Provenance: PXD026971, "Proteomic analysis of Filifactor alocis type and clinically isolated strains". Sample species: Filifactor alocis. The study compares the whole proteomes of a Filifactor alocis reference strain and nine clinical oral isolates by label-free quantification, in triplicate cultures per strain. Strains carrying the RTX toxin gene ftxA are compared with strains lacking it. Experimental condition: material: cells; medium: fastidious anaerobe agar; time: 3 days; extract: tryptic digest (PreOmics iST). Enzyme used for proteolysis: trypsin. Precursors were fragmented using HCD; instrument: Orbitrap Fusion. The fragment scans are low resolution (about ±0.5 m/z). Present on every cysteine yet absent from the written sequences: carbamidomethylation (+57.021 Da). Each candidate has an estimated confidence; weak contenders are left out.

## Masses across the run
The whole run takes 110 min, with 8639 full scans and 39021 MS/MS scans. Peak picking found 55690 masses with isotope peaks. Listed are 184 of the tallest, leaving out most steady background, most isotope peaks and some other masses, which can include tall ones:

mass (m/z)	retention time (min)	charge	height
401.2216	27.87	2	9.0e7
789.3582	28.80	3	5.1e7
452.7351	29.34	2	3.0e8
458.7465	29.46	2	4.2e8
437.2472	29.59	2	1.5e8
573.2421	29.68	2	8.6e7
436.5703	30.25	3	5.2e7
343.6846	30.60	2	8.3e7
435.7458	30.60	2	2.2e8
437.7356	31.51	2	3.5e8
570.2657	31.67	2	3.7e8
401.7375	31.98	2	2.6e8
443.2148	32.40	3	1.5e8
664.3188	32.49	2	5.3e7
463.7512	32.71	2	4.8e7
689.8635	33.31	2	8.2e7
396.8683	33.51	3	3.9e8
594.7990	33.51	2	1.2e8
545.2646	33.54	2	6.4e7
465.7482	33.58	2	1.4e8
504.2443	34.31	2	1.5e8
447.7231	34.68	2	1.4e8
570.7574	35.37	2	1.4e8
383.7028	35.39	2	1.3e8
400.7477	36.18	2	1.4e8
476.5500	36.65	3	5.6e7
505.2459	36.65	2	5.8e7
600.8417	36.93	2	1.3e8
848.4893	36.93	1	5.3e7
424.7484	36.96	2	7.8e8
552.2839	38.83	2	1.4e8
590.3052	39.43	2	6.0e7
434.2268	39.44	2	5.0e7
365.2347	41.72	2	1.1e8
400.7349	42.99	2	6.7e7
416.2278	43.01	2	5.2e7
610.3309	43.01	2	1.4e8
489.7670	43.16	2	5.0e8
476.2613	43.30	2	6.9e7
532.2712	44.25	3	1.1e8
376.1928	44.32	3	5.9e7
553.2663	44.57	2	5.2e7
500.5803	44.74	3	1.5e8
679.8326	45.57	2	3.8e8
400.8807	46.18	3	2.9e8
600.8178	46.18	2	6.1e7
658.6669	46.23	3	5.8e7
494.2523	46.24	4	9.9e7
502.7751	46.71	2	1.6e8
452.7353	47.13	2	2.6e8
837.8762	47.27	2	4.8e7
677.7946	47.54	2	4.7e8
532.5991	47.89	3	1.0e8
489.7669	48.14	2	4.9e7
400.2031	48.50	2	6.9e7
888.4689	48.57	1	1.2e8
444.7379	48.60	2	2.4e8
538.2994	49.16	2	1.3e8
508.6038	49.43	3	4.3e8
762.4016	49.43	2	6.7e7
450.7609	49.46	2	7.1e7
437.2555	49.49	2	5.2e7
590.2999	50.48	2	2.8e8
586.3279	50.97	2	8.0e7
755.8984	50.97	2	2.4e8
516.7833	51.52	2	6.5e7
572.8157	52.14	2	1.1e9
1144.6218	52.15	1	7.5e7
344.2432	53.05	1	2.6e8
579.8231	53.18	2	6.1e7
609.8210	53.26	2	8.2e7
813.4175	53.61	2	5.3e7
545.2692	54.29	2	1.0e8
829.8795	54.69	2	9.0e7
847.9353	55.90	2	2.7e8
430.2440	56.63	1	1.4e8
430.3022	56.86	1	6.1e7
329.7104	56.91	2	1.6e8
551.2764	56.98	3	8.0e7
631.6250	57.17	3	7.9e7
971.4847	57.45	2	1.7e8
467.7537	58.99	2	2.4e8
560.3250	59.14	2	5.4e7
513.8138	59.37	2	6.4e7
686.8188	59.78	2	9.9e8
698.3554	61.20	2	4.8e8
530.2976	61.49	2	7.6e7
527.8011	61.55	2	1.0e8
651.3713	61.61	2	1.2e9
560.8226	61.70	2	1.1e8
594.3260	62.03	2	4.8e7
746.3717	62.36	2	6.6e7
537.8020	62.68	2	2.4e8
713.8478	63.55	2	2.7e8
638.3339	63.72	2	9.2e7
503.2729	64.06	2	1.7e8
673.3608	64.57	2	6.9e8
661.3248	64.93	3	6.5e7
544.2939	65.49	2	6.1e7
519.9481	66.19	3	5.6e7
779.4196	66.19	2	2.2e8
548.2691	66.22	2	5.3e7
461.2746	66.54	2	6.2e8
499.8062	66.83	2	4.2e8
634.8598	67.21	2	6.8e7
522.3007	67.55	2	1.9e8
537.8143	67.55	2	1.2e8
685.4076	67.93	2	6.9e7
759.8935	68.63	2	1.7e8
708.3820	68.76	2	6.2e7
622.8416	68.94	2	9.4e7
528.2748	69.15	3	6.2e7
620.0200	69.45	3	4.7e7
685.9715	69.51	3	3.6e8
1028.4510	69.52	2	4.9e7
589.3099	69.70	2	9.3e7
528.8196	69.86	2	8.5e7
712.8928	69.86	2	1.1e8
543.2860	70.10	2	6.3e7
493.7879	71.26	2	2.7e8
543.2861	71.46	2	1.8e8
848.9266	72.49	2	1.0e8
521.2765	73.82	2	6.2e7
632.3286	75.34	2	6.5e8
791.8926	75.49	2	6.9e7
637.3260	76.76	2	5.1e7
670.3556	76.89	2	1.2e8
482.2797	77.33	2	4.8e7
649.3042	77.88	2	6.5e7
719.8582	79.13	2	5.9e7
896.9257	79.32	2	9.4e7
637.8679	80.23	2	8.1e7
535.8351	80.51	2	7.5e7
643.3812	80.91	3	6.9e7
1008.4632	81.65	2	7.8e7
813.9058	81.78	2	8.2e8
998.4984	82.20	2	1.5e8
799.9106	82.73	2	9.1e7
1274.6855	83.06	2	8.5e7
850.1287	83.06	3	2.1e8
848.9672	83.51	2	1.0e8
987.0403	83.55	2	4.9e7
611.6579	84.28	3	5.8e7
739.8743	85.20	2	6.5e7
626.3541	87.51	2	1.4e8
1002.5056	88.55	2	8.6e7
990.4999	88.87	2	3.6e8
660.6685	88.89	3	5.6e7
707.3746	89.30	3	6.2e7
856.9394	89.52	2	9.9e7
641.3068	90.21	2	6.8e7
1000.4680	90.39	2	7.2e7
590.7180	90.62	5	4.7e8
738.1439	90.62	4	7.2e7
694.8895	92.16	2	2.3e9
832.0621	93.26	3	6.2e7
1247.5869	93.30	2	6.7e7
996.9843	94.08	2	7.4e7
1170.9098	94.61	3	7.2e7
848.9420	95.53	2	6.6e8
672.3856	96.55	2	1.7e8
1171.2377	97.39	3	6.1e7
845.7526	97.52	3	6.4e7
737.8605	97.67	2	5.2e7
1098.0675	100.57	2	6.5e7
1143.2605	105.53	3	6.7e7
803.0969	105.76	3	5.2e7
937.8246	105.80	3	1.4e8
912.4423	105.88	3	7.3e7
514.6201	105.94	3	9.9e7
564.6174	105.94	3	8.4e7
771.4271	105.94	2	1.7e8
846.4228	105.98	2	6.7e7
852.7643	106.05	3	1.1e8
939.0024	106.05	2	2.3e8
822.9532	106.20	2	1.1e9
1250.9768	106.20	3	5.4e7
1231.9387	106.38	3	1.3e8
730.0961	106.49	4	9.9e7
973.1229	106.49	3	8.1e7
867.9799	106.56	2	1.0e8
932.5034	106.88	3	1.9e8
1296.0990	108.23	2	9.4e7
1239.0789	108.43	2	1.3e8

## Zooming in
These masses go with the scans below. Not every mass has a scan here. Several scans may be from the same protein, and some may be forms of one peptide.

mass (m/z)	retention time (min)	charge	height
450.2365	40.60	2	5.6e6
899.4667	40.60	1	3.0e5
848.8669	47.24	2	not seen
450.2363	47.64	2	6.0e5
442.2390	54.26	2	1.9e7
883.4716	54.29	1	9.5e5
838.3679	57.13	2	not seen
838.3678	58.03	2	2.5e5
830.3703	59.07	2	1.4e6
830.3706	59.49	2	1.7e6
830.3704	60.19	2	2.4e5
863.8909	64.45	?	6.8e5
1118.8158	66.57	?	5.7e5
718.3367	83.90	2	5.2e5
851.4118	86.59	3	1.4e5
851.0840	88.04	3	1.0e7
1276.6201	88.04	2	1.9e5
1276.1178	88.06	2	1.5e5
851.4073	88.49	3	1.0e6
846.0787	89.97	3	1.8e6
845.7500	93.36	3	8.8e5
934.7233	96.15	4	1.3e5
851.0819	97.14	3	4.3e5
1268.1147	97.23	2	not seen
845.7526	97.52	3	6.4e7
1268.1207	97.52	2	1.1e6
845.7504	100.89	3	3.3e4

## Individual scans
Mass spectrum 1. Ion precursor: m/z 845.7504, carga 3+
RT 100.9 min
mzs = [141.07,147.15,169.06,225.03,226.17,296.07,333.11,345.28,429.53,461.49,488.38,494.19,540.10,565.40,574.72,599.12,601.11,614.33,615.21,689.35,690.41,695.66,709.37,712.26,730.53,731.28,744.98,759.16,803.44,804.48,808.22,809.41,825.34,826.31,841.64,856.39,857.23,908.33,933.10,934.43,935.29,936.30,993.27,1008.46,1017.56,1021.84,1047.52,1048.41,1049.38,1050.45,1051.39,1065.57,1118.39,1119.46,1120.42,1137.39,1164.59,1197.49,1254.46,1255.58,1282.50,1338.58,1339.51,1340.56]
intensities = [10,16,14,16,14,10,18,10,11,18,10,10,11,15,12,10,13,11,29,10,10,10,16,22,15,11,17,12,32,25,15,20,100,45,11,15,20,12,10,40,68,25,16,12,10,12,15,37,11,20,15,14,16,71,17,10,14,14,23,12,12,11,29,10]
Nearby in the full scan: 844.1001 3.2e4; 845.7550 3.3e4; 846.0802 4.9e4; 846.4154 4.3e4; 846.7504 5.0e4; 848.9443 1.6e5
Proposed sequence: SHAGFDPLPAGFGYAIMNDIQSVK (prob. 0.99)
Marked peaks: 147.15: y1 | 225.03: b2 | 296.07: b3 | 333.11: y3 | 345.28: y6++ | 599.12: b12++ | 615.21: b6 | 689.35: y6 | 709.37: b14++ | 712.26: b7 | 744.98: b15++ | 803.44: y7 | 825.34: b8 | 826.31: b8 iso1 | 856.39: y16++ | 934.43: y8 | 993.27: b10 | 1047.52: y9 | 1050.45: b11 | 1051.39: b11 iso1 | 1118.39: y10 | 1197.49: b12 | 1254.46: b13 | 1255.58: b13 iso1 | 1338.58: y12

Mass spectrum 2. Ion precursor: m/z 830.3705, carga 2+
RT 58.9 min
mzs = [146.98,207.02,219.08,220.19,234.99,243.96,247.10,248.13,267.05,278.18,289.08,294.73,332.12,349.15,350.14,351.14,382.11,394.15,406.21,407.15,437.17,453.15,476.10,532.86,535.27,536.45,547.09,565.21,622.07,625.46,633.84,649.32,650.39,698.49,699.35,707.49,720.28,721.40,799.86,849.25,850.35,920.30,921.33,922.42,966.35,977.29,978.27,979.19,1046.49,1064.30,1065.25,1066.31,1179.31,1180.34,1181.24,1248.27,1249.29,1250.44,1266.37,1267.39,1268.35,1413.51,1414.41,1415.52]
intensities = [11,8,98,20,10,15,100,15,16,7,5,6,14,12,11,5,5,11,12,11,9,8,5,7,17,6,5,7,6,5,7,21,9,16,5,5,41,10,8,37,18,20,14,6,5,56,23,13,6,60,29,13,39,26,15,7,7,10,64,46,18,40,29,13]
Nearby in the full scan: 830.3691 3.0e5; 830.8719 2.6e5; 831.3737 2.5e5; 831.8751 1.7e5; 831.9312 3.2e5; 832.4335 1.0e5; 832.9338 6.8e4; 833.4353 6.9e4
Proposed sequence: VFFSN(+0.98)SGAEANEGAMK (prob. 0.95)
Marked peaks: 146.98: y1 | 219.08: a2 | 247.10: b2 | 278.18: y2 | 332.12: y3-NH3 | 349.15: y3 | 394.15: b3 | 406.21: y4 | 453.15: a4 | 532.86: y11++ | 535.27: y5 | 536.45: y5 iso1 | 633.84: y13++ | 649.32: y6 | 650.39: y6 iso1 | 707.49: y14++ | 720.28: y7 | 721.40: y7 iso1 | 849.25: y8 | 850.35: y8 iso1 | 920.30: y9 | 921.33: y9 iso1 | 977.29: y10 | 978.27: y10 iso1 | 1046.49: y11-H2O | 1064.30: y11 | 1065.25: y11 iso1 | 1179.31: y12 | 1180.34: y12 iso1 | 1248.27: y13-H2O | 1249.29: y13-NH3 | 1266.37: y13 | 1267.39: y13 iso1 | 1413.51: y14 | 1414.41: y14 iso1

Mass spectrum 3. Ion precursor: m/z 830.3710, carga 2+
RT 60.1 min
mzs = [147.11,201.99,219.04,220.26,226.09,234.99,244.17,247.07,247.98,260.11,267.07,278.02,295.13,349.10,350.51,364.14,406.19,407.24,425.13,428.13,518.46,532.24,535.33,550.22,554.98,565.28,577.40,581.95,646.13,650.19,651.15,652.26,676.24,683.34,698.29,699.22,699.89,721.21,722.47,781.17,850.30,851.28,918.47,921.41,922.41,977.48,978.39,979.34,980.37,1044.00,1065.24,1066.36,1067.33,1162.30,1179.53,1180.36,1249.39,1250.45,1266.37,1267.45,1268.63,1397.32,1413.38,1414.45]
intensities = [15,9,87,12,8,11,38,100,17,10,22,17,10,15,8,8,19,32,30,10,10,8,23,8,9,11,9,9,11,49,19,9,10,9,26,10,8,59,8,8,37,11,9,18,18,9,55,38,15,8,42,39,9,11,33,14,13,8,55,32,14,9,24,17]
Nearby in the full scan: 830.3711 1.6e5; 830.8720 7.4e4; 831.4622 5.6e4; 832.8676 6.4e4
The same precursor as scan 2. A modification may sit on another residue here, which would move the fragments between the two sites. Shared peaks include scan 2's y1, y2, y3, y4, y5, y12, y13 and y14.
Proposed sequence: VFFSNSGAEAN(+0.98)EGAMK (prob. 0.98)
Marked peaks: 147.11: y1 | 219.04: a2 | 247.07: b2 | 260.11: y2-H2O | 278.02: y2 | 349.10: y3 | 406.19: y4 | 535.33: y5 | 577.40: b5-H2O | 650.19: y6 | 651.15: y6 iso1 | 721.21: y7 | 781.17: y15++ | 850.30: y8 | 851.28: y8 iso1 | 921.41: y9 | 922.41: b9-NH3 | 978.39: y10 | 979.34: y10 iso1 | 1065.24: y11 | 1162.30: y12-NH3 | 1179.53: y12 | 1180.36: y12 iso1 | 1249.39: y13-NH3 | 1250.45: y13-NH3 iso1 | 1266.37: y13 | 1267.45: y13 iso1 | 1413.38: y14 | 1414.45: y14 iso1

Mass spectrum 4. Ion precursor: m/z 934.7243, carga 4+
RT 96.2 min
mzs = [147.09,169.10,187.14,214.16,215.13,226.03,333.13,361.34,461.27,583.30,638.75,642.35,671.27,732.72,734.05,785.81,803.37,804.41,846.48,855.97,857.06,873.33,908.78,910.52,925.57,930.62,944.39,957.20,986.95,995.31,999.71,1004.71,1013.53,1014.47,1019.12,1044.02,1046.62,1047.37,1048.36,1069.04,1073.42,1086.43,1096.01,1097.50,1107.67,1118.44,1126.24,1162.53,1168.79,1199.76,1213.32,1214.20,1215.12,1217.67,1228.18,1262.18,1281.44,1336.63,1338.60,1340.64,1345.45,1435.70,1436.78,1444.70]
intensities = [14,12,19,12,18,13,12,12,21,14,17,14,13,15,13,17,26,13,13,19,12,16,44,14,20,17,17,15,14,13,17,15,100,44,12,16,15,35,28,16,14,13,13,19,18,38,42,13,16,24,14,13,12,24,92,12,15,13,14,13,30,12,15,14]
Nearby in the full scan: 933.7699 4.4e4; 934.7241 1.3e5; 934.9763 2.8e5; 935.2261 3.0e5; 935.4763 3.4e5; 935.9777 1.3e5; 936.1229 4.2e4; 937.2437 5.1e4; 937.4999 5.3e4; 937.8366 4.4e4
Relative to scan 1, this peptide measures about 1200.64 Da heavier. Shared peaks include that scan's y1, y3, y7, y9, y10, y12 and y16++. Shifted by that mass, divided by the ion's charge: that scan's b12++ to 1199.76 (b24++ here), b15++ to 1345.45 (b27++ here).
Proposed sequence: TLATLTATGQDKSHAGFDPLPAGFGYAIMNDIQSVK (prob. 0.90)
Marked peaks: 147.09: y1 | 187.14: a2 | 215.13: b2 | 333.13: y3 | 461.27: y4 | 583.30: b6-H2O | 803.37: y7 | 804.41: y7 iso1 | 855.97: y16++ | 908.78: b18++ | 957.20: b19++ | 1004.71: b20-H2O++ | 1013.53: b20++ | 1047.37: y9 | 1048.36: y9 iso1 | 1073.42: b11 | 1097.50: b22++ | 1118.44: y10 | 1126.24: b23++ | 1199.76: b24++ | 1228.18: b25++ | 1338.60: y12 | 1345.45: b27++ | 1444.70: y27-H2O++

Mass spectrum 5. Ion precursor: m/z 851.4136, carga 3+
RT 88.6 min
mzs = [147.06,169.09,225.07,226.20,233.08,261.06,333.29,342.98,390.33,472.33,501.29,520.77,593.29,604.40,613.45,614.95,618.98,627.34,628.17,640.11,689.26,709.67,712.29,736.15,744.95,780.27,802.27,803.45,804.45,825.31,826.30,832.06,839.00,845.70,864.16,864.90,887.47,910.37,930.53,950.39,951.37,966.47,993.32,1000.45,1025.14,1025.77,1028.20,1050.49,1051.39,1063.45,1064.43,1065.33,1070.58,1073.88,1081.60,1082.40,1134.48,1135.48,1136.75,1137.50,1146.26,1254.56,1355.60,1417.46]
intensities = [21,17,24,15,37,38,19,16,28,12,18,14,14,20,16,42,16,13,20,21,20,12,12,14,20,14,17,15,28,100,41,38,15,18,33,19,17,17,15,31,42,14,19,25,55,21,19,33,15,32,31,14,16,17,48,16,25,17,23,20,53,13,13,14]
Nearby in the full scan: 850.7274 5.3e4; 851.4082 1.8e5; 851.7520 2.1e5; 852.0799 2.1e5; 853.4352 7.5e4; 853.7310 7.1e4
Against scan 1, the neutral mass is about 16.99 Da heavier. The peaks in common include that scan's b10, b11, b13, b14++, b15++, y1, y3 and y6. Shifted by that mass: that scan's y8 to 951.37, y9 to 1064.43, y10 to 1135.48, y12 to 1355.60.
Proposed sequence: SHAGFDPLPAGFGYAIM(+15.99)N(+0.98)DIQSVK (prob. 0.60); else SHAGFDPLPAGFGYAIM(+15.99)NDIQSVK with an M+1 precursor (prob. 0.25); else SHAGFDPLPAGFGYAIM(+15.99)NDIQ(+0.98)SVK (prob. 0.05)
Marked peaks (first sequence): 147.06: y1 | 225.07: b2 | 333.29: y3 | 618.98: b13-H2O++ | 628.17: b13++ | 689.26: y6 | 709.67: b14++ | 712.29: b7 | 744.95: b15++ | 780.27: y14++ | 804.45: y7 | 825.31: b8 | 826.30: b8 iso1 | 845.70: p-H2O+++ | 864.16: y16++ | 951.37: y8 | 993.32: b10 | 1050.49: b11 | 1051.39: b11 iso1 | 1064.43: y9 | 1065.33: y9 iso1 | 1135.48: y10 | 1254.56: b13 | 1355.60: y12 | 1417.46: b14

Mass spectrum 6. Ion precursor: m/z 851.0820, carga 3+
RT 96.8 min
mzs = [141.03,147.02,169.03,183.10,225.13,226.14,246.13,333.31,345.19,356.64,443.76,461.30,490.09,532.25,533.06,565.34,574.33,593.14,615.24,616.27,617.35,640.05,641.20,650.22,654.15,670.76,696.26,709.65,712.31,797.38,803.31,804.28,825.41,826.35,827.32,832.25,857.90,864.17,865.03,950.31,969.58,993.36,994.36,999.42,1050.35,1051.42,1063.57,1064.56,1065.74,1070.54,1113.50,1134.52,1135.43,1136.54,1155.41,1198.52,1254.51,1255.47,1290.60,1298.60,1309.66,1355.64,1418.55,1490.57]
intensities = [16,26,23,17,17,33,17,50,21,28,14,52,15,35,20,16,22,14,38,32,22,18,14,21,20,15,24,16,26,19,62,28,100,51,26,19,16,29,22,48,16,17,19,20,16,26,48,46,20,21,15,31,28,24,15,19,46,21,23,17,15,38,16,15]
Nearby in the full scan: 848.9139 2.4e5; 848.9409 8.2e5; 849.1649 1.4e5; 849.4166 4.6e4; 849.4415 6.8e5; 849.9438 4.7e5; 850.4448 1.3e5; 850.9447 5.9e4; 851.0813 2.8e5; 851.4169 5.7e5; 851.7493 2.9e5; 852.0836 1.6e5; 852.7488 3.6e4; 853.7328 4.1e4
Against scan 1, the neutral mass is about 15.99 Da heavier. Recurring here: that scan's b10, b11, b13, b14++, y1, y3, y6++ and y7. Moved by the same mass, divided by the ion's charge: that scan's y8 to 950.31, y9 to 1063.57, y10 to 1134.52, y16++ to 864.17.
Proposed sequence: SHAGFDPLPAGFGYAIM(+15.99)NDIQSVK (prob. 0.99)
Marked peaks: 147.02: y1 | 225.13: b2 | 246.13: y2 | 333.31: y3 | 345.19: y6++ | 356.64: b7++ | 461.30: y4 | 532.25: y9++ | 574.33: y5 | 615.24: b6 | 709.65: b14++ | 712.31: b7 | 797.38: a8 | 803.31: y7 | 804.28: y7 iso1 | 825.41: b8 | 826.35: b8 iso1 | 864.17: y16++ | 950.31: y8 | 993.36: b10 | 1050.35: b11 | 1063.57: y9 | 1134.52: y10 | 1254.51: b13 | 1255.47: b13 iso1

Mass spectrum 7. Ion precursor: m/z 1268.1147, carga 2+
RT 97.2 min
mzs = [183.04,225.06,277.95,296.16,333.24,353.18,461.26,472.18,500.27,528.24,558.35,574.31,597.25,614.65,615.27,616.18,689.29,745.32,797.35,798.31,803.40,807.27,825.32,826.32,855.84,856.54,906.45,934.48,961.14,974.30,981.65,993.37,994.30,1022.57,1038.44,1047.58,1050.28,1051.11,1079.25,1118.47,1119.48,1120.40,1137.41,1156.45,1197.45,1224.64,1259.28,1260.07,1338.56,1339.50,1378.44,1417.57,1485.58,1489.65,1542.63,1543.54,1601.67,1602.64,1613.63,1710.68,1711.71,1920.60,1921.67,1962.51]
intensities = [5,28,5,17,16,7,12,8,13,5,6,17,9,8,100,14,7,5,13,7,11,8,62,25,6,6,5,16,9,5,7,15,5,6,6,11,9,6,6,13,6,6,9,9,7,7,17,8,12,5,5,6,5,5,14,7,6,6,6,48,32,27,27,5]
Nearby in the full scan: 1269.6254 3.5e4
Same neutral mass as scan 1, at another charge, but 4 min earlier. Recurring here: that scan's b12, y3, y6, y7, y8, y9, y10 and y12.
Proposed sequence: SHAGFDPLPAGFGYAIMNDIQSVK (prob. 0.90)
Marked peaks: 225.06: b2 | 277.95: b3-H2O | 296.16: b3 | 333.24: y3 | 353.18: b4 | 461.26: y4 | 472.18: a5 | 500.27: b5 | 574.31: y5 | 597.25: b6-H2O | 615.27: b6 | 616.18: b6 iso1 | 689.29: y6 | 797.35: a8 | 803.40: y7 | 807.27: b8-H2O or y15++ | 825.32: b8 | 826.32: b8 iso1 | 855.84: y16++ | 934.48: y8 | 961.14: y18++ | 981.65: b19++ | 993.37: b10 | 994.30: b10 iso1 | 1022.57: a11 | 1047.58: y9 | 1050.28: b11 | 1051.11: b11 iso1 | 1118.47: y10 | 1119.48: y10 iso1 | 1156.45: y22++ | 1197.45: b12 | 1224.64: y23++ | 1259.28: p-H2O++ | 1338.56: y12 | 1339.50: y12 iso1 | 1417.57: b14 | 1485.58: y13 | 1542.63: y14 | 1543.54: y14 iso1 | 1601.67: b16 | 1602.64: b16 iso1 | 1613.63: y15 | 1710.68: y16 | 1711.71: y16 iso1

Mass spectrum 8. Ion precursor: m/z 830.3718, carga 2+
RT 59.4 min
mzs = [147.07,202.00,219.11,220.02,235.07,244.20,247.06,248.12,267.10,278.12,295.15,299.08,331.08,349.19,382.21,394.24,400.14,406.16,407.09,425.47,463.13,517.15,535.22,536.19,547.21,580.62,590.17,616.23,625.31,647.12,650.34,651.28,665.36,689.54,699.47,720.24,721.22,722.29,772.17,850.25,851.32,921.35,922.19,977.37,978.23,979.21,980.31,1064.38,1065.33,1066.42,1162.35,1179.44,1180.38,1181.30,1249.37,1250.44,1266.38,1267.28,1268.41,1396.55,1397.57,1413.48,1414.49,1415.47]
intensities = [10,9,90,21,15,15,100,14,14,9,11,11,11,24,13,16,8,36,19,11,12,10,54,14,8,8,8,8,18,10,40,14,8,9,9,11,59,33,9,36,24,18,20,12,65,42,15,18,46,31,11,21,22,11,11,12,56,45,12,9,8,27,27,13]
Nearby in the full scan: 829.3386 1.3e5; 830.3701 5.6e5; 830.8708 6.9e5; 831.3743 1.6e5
Same precursor as scan 3. Recurring here: scan 3's y7, y8, y9, y10, y11, y12, y13 and y14.
Proposed sequence: VFFSNSGAEAN(+0.98)EGAMK (prob. 0.98)
Marked peaks: 147.07: y1 | 219.11: a2 | 247.06: b2 | 278.12: y2 | 331.08: y3-H2O | 349.19: y3 | 394.24: b3 | 406.16: y4 | 463.13: b4-H2O | 517.15: y5-H2O | 535.22: y5 | 536.19: y5 iso1 | 590.17: y12++ | 650.34: y6 | 651.28: y6 iso1 | 665.36: b6-NH3 | 721.22: y7 | 722.29: y7 iso1 | 850.25: y8 | 851.32: y8 iso1 | 921.35: y9 | 978.23: y10 | 979.21: y10 iso1 | 1065.33: y11 | 1066.42: y11 iso1 | 1162.35: y12-NH3 | 1179.44: y12 | 1266.38: y13 | 1267.28: y13 iso1 | 1413.48: y14 | 1414.49: y14 iso1

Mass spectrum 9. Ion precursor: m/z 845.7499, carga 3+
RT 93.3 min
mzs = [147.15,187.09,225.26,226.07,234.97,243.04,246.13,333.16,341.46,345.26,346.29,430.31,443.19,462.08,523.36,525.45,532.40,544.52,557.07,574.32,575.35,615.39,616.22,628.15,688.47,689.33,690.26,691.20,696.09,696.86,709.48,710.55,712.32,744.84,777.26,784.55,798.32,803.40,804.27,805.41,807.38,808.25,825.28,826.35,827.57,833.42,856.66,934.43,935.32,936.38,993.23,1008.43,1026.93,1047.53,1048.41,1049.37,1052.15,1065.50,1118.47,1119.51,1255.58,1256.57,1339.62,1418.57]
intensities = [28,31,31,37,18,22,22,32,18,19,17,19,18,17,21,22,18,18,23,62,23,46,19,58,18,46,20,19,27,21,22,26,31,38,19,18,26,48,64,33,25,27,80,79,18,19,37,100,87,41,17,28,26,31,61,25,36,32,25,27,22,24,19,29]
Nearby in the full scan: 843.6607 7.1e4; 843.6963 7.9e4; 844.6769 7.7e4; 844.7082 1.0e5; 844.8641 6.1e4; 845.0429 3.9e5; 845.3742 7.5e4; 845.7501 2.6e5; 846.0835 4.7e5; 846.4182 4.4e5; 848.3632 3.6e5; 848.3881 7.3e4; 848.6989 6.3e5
Same precursor as scan 1, but 8 min earlier. Recurring here: scan 1's y1, y3, y6, y6++, y7, y8, y9 and y10.
Proposed sequence: SHAGFDPLPAGFGYAIMNDIQSVK (prob. 0.99)
Marked peaks: 147.15: y1 | 246.13: y2 | 333.16: y3 | 345.26: y6++ | 443.19: y4-H2O | 574.32: y5 | 575.35: y5 iso1 | 628.15: b13++ | 689.33: y6 | 690.26: y6 iso1 | 709.48: b14++ | 712.32: b7 | 744.84: b15++ | 803.40: y7 | 807.38: y15++ or b8-H2O | 825.28: b8 | 934.43: y8 | 1047.53: y9 | 1118.47: y10

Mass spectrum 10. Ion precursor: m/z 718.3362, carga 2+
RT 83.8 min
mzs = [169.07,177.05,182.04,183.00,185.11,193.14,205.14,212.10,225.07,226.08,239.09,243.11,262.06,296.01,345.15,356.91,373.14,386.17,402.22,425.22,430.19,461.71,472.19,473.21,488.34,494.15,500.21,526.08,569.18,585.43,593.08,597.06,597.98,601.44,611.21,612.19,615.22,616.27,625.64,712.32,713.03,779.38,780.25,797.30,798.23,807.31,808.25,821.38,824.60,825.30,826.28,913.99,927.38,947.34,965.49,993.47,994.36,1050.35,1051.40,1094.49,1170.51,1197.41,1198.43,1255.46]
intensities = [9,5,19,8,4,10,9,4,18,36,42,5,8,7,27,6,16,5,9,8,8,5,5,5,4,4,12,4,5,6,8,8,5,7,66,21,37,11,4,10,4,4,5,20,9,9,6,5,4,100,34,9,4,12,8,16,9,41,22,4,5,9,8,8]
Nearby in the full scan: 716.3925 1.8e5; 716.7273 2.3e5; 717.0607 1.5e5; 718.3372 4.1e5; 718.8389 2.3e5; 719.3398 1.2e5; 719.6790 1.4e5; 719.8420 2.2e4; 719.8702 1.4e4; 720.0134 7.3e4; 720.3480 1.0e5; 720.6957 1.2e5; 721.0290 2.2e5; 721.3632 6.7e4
Relative to scan 7, this peptide measures about 1099.56 Da lighter. The peaks in common include that scan's b2, b3, b5, b6, b8, b10, b11 and b12. Moved by the same mass: scan 7's y12 to 239.09 (y2 here), y13 to 386.17 (y3 here), y16 to 611.21 (y6 here).
Proposed sequence: SHAGFDPLPAGFGY (prob. 0.99)
Marked peaks: 182.04: y1 | 225.07: b2 | 239.09: y2 | 296.01: b3 | 386.17: y3 | 425.22: y4-H2O | 461.71: b9++ | 472.19: a5 | 500.21: b5 | 611.21: y6 | 612.19: y6 iso1 | 615.22: b6 | 616.27: b6 iso1 | 712.32: b7 | 807.31: b8-H2O | 808.25: b8-H2O iso1 | 821.38: y8 | 825.30: b8 | 826.28: b8 iso1 | 965.49: a10 | 993.47: b10 | 994.36: b10 iso1 | 1050.35: b11 | 1051.40: b11 iso1 | 1197.41: b12 | 1198.43: b12 iso1

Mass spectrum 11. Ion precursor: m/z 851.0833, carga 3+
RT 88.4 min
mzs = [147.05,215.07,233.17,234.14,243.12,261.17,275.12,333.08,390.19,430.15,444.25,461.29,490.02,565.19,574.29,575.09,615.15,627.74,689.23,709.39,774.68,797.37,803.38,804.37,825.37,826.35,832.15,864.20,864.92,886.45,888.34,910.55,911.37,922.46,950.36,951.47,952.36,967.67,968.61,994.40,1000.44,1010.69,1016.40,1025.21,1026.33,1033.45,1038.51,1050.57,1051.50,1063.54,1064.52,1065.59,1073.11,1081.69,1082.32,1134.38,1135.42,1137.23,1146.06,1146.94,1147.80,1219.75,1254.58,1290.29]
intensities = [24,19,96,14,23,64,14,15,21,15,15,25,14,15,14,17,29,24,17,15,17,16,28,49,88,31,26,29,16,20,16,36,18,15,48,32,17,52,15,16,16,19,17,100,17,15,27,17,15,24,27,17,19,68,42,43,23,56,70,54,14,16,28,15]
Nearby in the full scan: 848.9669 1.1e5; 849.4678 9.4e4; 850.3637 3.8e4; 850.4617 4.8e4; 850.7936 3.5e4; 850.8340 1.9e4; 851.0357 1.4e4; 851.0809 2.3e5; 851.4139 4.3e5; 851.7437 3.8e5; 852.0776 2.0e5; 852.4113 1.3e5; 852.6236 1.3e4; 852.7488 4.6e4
Same precursor as scan 6, but 8 min earlier. Recurring here: that scan's y3, y4, y5, y7, y8, y9, y10 and y16++.
Proposed sequence: SHAGFDPLPAGFGYAIM(+15.99)NDIQSVK (prob. 0.99)
Marked peaks: 147.05: y1 | 333.08: y3 | 444.25: y4-NH3 | 461.29: y4 | 574.29: y5 | 615.15: b6 | 627.74: b13++ | 689.23: y6 | 709.39: b14++ | 797.37: a8 | 803.38: y7 | 825.37: b8 | 826.35: b8 iso1 | 864.20: y16++ | 922.46: b9 | 950.36: y8 | 951.47: y8 iso1 | 1050.57: b11 | 1051.50: b11 iso1 | 1063.54: y9 | 1134.38: y10 | 1135.42: y10 iso1 | 1254.58: b13

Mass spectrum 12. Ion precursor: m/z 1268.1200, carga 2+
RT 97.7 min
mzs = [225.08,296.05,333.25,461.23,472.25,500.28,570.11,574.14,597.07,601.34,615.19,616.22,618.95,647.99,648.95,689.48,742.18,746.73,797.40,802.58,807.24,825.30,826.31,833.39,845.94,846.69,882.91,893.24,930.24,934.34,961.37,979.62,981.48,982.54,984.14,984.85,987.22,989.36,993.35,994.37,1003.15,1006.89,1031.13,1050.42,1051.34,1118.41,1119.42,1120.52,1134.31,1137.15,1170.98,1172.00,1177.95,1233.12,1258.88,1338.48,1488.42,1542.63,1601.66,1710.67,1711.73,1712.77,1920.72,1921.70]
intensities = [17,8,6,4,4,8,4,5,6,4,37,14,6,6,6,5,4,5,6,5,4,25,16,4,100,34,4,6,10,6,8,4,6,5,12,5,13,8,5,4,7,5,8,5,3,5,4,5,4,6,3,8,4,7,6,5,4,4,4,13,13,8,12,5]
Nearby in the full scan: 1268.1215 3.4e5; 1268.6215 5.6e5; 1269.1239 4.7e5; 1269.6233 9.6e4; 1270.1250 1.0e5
Same neutral mass as scan 9, at another charge, but 4 min later. Recurring here: scan 9's b8, y3, y5, y6, y8 and y10.
Proposed sequence: SHAGFDPLPAGFGYAIMNDIQSVK (prob. 0.99)
Marked peaks: 225.08: b2 | 296.05: b3 | 333.25: y3 | 461.23: y4 | 472.25: a5 | 500.28: b5 | 574.14: y5 | 597.07: b6-H2O | 615.19: b6 | 616.22: b6 iso1 | 689.48: y6 | 797.40: a8 | 825.30: b8 | 826.31: b8 iso1 | 934.34: y8 | 993.35: b10 | 1050.42: b11 | 1051.34: b11 iso1 | 1118.41: y10 | 1119.42: y10 iso1 | 1120.52: y21++ | 1338.48: y12 | 1488.42: b15 | 1542.63: y14 | 1601.66: b16 | 1710.67: y16 | 1711.73: y16 iso1 | 1920.72: y18 | 1921.70: y18 iso1

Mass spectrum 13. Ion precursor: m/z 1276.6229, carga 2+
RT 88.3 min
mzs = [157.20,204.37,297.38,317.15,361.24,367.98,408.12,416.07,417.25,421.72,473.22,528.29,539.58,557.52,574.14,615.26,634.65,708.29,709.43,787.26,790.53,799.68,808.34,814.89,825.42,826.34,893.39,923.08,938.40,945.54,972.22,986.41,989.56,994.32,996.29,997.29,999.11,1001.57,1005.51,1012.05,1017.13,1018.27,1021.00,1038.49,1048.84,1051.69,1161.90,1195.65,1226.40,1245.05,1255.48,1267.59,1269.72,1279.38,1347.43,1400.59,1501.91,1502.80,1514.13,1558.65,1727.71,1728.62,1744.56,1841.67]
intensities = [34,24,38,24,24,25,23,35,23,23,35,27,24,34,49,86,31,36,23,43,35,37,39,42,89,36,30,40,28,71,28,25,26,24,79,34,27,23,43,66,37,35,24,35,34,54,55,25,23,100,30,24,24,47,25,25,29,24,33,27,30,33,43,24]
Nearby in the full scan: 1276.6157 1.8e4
Proposed sequence: SHAGFDPLPAGFGYAIM(+15.99)NDIQSVK with an M+1 precursor (prob. 0.50)
Marked peaks: 574.14: y5 | 615.26: b6 | 825.42: b8 | 826.34: b8 iso1 | 989.56: b19++ | 1501.91: y13 | 1502.80: y13 iso1 | 1558.65: y14

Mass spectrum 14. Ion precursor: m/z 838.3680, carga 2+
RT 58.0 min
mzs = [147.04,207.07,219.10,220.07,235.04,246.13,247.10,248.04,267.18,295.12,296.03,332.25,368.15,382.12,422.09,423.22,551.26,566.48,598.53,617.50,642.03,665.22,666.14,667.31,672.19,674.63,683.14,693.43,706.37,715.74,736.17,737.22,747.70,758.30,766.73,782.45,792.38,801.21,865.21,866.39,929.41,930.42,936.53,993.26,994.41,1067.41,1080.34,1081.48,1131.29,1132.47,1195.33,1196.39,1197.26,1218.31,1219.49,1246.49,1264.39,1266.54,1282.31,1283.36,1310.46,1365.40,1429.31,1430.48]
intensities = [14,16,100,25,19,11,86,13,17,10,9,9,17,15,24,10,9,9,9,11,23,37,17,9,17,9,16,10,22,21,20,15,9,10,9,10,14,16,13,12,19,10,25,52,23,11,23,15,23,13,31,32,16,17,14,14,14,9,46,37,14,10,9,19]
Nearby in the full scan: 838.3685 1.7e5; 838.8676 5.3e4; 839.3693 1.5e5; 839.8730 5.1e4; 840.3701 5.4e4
Relative to scan 8, this peptide measures about 15.99 Da heavier. The peaks in common include scan 8's b2 and y1. Moved by the same mass: that scan's y4 to 422.09, y5 to 551.26, y12 to 1195.33, y13 to 1282.31.
Proposed sequence: VFFSN(+0.98)SGAEANEGAM(+15.99)K (prob. 0.65); else VFFSNSGAEAN(+0.98)EGAM(+15.99)K (prob. 0.30)
The peaks do not settle the modification site.
Marked peaks (first sequence): 147.04: y1 | 219.10: a2 | 247.10: b2 | 422.09: y4 | 551.26: y5 | 665.22: y6 | 683.14: b6 | 736.17: y7 | 865.21: y8 | 993.26: y10 | 994.41: y10 iso1 | 1080.34: y11 | 1081.48: y11 iso1 | 1195.33: y12 | 1264.39: y13-H2O | 1282.31: y13 | 1283.36: y13 iso1 | 1365.40: b14-NH3

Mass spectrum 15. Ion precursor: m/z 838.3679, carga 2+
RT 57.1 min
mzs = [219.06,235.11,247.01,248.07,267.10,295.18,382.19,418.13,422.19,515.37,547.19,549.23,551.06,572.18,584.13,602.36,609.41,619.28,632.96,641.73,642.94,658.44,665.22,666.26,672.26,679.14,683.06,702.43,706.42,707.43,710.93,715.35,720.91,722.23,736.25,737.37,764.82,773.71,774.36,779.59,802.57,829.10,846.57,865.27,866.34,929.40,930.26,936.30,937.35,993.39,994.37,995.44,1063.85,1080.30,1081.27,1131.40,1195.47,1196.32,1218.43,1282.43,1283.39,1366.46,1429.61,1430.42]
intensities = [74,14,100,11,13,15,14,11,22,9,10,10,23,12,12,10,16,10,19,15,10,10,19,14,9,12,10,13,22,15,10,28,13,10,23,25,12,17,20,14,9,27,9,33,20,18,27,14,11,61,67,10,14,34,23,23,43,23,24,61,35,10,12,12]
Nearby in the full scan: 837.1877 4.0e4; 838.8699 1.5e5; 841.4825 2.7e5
Compared with scan 8, the neutral mass is about 15.99 Da heavier. Recurring here: that scan's b2. Shifted by that mass: scan 8's y4 to 422.19, y5 to 551.06, y7 to 737.37, y10 to 994.37, y12 to 1195.47.
Proposed sequence: VFFSNSGAEAN(+0.98)EGAM(+15.99)K (prob. 0.55); else VFFSN(+0.98)SGAEANEGAM(+15.99)K (prob. 0.40)
The peaks do not settle the modification site.
Marked peaks (first sequence): 219.06: a2 | 247.01: b2 | 422.19: y4 | 551.06: y5 | 641.73: y13++ | 665.22: b6-NH3 | 715.35: y14++ | 722.23: b7-NH3 | 737.37: y7 | 993.39: b10-NH3 | 994.37: y10 | 995.44: y10 iso1 | 1195.47: y12 | 1196.32: y12 iso1 | 1282.43: y13 | 1283.39: y13 iso1 | 1429.61: y14 | 1430.42: y14 iso1

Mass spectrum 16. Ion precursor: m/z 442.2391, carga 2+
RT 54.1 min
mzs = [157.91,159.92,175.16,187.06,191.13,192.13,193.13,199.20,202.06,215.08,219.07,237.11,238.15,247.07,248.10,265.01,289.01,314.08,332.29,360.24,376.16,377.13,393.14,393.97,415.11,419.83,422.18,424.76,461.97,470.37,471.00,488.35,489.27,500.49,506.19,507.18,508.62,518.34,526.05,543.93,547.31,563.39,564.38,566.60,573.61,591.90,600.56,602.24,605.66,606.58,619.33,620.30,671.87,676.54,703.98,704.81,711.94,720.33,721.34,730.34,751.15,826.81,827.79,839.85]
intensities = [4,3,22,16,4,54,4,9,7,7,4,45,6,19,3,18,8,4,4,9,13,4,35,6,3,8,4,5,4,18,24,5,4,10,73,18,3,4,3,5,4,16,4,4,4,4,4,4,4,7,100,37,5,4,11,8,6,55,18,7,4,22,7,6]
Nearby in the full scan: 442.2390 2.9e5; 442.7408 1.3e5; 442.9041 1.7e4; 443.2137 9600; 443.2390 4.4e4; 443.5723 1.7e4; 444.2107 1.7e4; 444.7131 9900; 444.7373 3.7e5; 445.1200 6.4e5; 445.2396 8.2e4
Proposed sequence: YTIISMR (prob. 0.99)
Marked peaks: 175.16: y1 | 237.11: a2 | 247.07: b2-H2O | 265.01: b2 | 289.01: y2-NH3 | 360.24: b3-H2O | 376.16: y3-NH3 | 377.13: y3-NH3 iso1 | 393.14: y3 | 393.97: y3 iso1 | 506.19: y4 | 507.18: y4 iso1 | 602.24: y5-NH3 | 619.33: y5 | 620.30: y5 iso1 | 720.33: y6 | 721.34: y6 iso1

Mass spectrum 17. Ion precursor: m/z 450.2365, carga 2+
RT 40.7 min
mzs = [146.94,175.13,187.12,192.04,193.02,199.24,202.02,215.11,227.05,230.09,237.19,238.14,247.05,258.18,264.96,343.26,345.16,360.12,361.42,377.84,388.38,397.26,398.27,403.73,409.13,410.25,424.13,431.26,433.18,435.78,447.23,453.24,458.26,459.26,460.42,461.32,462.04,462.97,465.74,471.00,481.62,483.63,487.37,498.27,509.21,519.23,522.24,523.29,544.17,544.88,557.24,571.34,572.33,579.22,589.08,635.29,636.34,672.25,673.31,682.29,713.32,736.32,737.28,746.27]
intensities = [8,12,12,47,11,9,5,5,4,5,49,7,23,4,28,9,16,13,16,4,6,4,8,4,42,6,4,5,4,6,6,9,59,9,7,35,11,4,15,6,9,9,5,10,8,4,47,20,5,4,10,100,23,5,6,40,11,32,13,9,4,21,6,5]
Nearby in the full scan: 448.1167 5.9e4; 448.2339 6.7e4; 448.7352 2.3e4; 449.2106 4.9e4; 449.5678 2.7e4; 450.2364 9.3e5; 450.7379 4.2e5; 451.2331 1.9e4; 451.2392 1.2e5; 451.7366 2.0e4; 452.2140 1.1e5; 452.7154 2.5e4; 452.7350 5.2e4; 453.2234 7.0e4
Relative to scan 16, this peptide measures about 15.99 Da heavier. Recurring here: scan 16's b2 and y1. Moved by the same mass: that scan's y3 to 409.13, y4 to 522.24, y5 to 635.29, y6 to 736.32.
Proposed sequence: YTIISM(+15.99)R (prob. 0.99)
Marked peaks: 175.13: y1 | 237.19: a2 | 247.05: b2-H2O | 264.96: b2 | 360.12: b3-H2O | 409.13: y3 | 410.25: y3 iso1 | 522.24: y4 | 523.29: y4 iso1 | 635.29: y5 | 636.34: y5 iso1 | 736.32: y6 | 737.28: y6 iso1

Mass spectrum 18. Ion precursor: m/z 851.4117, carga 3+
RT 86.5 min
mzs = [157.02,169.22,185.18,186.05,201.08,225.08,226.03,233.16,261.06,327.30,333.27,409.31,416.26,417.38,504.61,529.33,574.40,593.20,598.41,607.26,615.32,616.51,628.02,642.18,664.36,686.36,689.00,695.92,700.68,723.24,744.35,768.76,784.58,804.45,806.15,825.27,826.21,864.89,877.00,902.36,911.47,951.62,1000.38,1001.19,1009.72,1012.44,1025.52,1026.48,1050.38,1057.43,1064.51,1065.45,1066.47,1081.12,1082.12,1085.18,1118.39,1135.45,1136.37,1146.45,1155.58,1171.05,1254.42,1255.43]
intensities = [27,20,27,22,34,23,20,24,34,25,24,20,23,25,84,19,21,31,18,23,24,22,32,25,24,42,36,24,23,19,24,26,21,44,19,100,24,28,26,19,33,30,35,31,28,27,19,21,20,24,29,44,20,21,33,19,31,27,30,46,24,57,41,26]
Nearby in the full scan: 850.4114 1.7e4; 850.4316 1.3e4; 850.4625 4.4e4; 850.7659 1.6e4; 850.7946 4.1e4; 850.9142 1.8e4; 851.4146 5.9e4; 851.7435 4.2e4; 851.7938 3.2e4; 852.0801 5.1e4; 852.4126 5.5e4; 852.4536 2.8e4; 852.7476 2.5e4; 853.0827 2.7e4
Relative to scan 11, this peptide measures about 0.99 Da heavier. The peaks in common include that scan's b6, b8, b11, b13, b13++, y3 and y5.
Proposed sequence: SHAGFDPLPAGFGYAIM(+15.99)N(+0.98)DIQSVK (prob. 0.95)
Marked peaks: 225.08: b2 | 333.27: y3 | 574.40: y5 | 615.32: b6 | 628.02: b13++ | 804.45: y7 | 825.27: b8 | 826.21: b8 iso1 | 864.89: y16++ | 951.62: y8 | 1050.38: b11 | 1064.51: y9 | 1135.45: y10 | 1254.42: b13 | 1255.43: b13 iso1

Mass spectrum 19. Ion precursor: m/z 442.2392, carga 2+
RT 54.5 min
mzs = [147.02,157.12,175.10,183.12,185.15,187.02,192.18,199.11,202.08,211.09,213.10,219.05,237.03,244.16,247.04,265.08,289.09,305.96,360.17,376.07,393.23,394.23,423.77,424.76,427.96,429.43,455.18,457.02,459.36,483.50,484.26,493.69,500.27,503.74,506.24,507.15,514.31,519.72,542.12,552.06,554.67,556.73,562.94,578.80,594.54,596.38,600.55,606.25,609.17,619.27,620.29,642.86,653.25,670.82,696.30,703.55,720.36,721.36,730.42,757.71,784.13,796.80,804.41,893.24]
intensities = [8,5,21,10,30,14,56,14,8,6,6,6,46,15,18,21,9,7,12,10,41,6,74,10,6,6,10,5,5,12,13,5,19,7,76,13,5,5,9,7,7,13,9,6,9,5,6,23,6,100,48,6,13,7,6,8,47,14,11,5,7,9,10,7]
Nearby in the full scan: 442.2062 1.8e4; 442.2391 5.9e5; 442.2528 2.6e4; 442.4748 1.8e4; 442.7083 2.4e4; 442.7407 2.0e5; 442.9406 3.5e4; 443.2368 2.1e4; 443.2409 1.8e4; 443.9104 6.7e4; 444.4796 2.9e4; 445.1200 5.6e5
Same precursor as scan 16 and at about the same time. Shared peaks include that scan's b2, y1, y3, y4, y5 and y6.
Proposed sequence: YTIISMR (prob. 0.99)
Marked peaks: 157.12: y1-H2O | 175.10: y1 | 237.03: a2 | 247.04: b2-H2O | 265.08: b2 | 289.09: y2-NH3 | 360.17: b3-H2O | 376.07: y3-NH3 | 393.23: y3 | 394.23: y3 iso1 | 506.24: y4 | 507.15: y4 iso1 | 619.27: y5 | 620.29: y5 iso1 | 720.36: y6 | 721.36: y6 iso1

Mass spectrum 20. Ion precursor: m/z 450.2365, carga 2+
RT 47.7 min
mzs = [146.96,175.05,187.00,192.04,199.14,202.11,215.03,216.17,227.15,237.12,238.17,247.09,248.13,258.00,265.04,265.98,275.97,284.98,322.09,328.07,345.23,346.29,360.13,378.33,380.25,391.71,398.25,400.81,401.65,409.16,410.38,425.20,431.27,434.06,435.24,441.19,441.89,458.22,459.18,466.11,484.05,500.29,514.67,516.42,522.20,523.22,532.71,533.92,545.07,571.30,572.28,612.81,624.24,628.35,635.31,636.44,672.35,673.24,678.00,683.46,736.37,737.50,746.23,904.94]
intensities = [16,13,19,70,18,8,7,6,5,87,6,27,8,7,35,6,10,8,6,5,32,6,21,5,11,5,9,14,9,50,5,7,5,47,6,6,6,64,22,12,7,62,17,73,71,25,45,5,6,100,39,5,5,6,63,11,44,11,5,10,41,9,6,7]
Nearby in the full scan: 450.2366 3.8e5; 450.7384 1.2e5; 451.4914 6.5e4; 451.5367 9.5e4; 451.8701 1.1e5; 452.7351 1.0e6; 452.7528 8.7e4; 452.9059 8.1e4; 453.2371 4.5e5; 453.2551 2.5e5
Same precursor as scan 17, but 7 min later. The peaks in common include scan 17's b2, y1, y3, y4, y5 and y6.
Proposed sequence: YTIISM(+15.99)R (prob. 0.99)
Marked peaks: 175.05: y1 | 237.12: a2 | 247.09: b2-H2O | 265.04: b2 | 322.09: y2 | 360.13: b3-H2O | 409.16: y3 | 441.19: p-H2O++ | 522.20: y4 | 523.22: y4 iso1 | 635.31: y5 | 636.44: y5 iso1 | 736.37: y6 | 737.50: y6 iso1

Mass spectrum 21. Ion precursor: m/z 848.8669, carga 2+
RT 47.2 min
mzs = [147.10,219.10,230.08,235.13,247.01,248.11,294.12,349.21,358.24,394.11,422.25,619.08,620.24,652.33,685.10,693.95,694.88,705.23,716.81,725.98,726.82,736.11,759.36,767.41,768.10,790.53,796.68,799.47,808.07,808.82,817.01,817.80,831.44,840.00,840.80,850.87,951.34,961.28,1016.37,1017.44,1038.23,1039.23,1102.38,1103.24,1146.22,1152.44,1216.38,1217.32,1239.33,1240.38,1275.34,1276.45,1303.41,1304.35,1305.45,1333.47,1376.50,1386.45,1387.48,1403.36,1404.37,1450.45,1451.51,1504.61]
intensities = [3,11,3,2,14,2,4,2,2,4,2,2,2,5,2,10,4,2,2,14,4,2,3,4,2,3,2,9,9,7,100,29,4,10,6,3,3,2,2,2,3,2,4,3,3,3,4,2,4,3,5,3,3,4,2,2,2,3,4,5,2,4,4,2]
Relative to scan 8, this peptide measures about 36.99 Da heavier. The peaks in common include scan 8's b2, b3 and y1. Moved by the same mass: that scan's y11 to 1102.38, y12 to 1216.38, y13 to 1303.41, y14 to 1450.45.
Proposed sequence: VFFSNSGAEANEGAM(+15.99)K, carrying a sodium ion in place of a proton (+21.982 Da) at an undetermined site (prob. 0.90)
Marked peaks: 147.10: y1 | 219.10: a2 | 247.01: b2 | 294.12: y2 | 394.11: b3 | 422.25: y4 | 652.33: y13++ | 725.98: y14++ | 799.47: y15++ | 840.00: p-H2O++ | 961.28: b9 | 1102.38: y11 | 1103.24: y11 iso1 | 1146.22: b11 | 1216.38: y12 | 1217.32: y12 iso1 | 1275.34: b12 | 1276.45: b12 iso1 | 1303.41: y13 | 1304.35: a13 | 1386.45: b14-NH3 | 1403.36: b14 | 1404.37: b14 iso1 | 1450.45: y14 | 1451.51: y14 iso1

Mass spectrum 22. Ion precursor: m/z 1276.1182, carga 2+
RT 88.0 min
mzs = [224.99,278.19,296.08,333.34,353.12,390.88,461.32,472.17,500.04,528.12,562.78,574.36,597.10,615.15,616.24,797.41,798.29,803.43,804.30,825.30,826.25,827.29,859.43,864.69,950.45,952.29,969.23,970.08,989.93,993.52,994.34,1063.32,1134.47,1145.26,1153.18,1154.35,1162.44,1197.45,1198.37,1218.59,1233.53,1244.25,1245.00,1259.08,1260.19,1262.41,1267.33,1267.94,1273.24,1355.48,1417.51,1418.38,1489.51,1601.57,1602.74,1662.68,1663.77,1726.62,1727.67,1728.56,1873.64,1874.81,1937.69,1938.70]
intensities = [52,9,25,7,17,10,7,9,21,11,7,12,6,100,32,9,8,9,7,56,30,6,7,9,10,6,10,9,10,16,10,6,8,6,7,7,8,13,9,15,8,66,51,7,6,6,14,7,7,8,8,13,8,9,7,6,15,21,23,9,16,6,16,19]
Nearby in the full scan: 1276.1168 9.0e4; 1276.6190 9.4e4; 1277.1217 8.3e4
The same neutral mass as scan 6, at another charge, but 9 min earlier. Shared peaks include that scan's b8, b10, y4, y5, y7, y8, y9 and y10.
Proposed sequence: SHAGFDPLPAGFGYAIM(+15.99)NDIQSVK (prob. 0.99)
Marked peaks: 224.99: b2 | 296.08: b3 | 353.12: b4 | 461.32: y4 | 472.17: a5 | 500.04: b5 | 574.36: y5 | 597.10: b6-H2O | 615.15: b6 | 616.24: b6 iso1 | 797.41: a8 | 803.43: y7 | 825.30: b8 | 826.25: b8 iso1 | 950.45: y8 | 969.23: y18++ | 993.52: b10 | 994.34: b10 iso1 | 1063.32: y9 | 1134.47: y10 | 1197.45: b12 | 1198.37: b12 iso1 | 1267.33: p-H2O++ | 1417.51: b14 | 1601.57: b16 | 1602.74: b16 iso1 | 1726.62: y16 | 1727.67: y16 iso1

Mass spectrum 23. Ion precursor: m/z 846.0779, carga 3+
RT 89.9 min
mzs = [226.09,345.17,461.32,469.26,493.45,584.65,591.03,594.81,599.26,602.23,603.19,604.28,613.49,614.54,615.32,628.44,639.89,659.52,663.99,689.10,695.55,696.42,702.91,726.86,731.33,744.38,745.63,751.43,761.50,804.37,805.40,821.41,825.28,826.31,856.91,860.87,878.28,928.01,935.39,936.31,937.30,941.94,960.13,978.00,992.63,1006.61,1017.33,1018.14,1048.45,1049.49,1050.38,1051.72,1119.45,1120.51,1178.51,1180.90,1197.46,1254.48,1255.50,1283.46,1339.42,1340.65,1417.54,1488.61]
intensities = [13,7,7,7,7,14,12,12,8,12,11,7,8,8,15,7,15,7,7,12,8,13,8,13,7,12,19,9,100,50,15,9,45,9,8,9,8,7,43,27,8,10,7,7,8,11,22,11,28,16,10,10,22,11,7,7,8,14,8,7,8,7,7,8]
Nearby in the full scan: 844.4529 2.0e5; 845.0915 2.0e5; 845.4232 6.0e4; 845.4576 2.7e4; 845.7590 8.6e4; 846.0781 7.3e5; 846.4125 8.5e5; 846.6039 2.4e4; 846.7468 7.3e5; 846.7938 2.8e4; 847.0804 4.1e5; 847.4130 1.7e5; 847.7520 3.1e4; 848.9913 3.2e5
Against scan 1, this peptide measures about 0.98 Da heavier. Recurring here: scan 1's b8, b12, b12++, b13 and y6++.
Proposed sequence: SHAGFDPLPAGFGYAIMN(+0.98)DIQSVK (prob. 0.85)
Marked peaks: 345.17: y6++ | 461.32: y4 | 599.26: b12++ | 804.37: y7 | 805.40: y7 iso1 | 825.28: b8 | 826.31: b8 iso1 | 856.91: y16++ | 935.39: y8 | 936.31: y8 iso1 | 1048.45: y9 | 1049.49: y9 iso1 | 1119.45: y10 | 1120.51: y10 iso1 | 1197.46: b12 | 1254.48: b13 | 1255.50: b13 iso1 | 1417.54: b14 | 1488.61: b15

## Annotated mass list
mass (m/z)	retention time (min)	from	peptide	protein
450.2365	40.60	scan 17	YTIISM(+15.99)R	argD
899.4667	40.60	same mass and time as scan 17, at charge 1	YTIISM(+15.99)R	argD
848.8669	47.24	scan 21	VFFSNSGAEANEGAM(+15.99)K with a sodium ion in place of a proton (+21.982 Da) (unlocalised)	argD
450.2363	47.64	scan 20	YTIISM(+15.99)R	argD
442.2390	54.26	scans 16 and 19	YTIISMR	argD
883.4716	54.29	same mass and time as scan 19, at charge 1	YTIISMR	argD
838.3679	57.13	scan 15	VFFSNSGAEAN(+0.98)EGAM(+15.99)K (site uncertain)	argD
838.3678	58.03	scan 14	VFFSN(+0.98)SGAEANEGAM(+15.99)K (site uncertain)	argD
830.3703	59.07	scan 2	VFFSN(+0.98)SGAEANEGAMK	argD
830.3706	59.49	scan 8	VFFSNSGAEAN(+0.98)EGAMK	argD
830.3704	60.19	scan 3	VFFSNSGAEAN(+0.98)EGAMK	argD
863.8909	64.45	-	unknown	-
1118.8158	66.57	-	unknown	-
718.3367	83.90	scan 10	SHAGFDPLPAGFGY	argD
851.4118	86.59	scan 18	SHAGFDPLPAGFGYAIM(+15.99)N(+0.98)DIQSVK	argD
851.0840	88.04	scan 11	SHAGFDPLPAGFGYAIM(+15.99)NDIQSVK	argD
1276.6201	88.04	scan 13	SHAGFDPLPAGFGYAIM(+15.99)NDIQSVK with an M+1 precursor (only a guess)	argD, if the peptide is right
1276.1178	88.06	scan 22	SHAGFDPLPAGFGYAIM(+15.99)NDIQSVK	argD
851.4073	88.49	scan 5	SHAGFDPLPAGFGYAIM(+15.99)N(+0.98)DIQSVK (modification uncertain)	argD
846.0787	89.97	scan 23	SHAGFDPLPAGFGYAIMN(+0.98)DIQSVK	argD
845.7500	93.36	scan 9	SHAGFDPLPAGFGYAIMNDIQSVK	argD
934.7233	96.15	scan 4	TLATLTATGQDKSHAGFDPLPAGFGYAIMNDIQSVK	argD
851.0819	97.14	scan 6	SHAGFDPLPAGFGYAIM(+15.99)NDIQSVK	argD
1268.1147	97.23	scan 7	SHAGFDPLPAGFGYAIMNDIQSVK	argD
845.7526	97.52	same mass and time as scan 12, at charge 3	SHAGFDPLPAGFGYAIMNDIQSVK	argD
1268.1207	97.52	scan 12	SHAGFDPLPAGFGYAIMNDIQSVK	argD
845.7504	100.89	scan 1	SHAGFDPLPAGFGYAIMNDIQSVK	argD

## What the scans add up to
- Scans 1, 2, 3, 4, 5, 6, 7, 8, 9, 10, 11, 12, 14, 15, 16, 17, 18, 19, 20, 21, 22 and 23: 5 peptides of Acetylornithine aminotransferase (argD, D6GTY0). These scans cover residues 104-119, 134-140 and 147-182 of its 404 residues. Scan 13 may belong here too.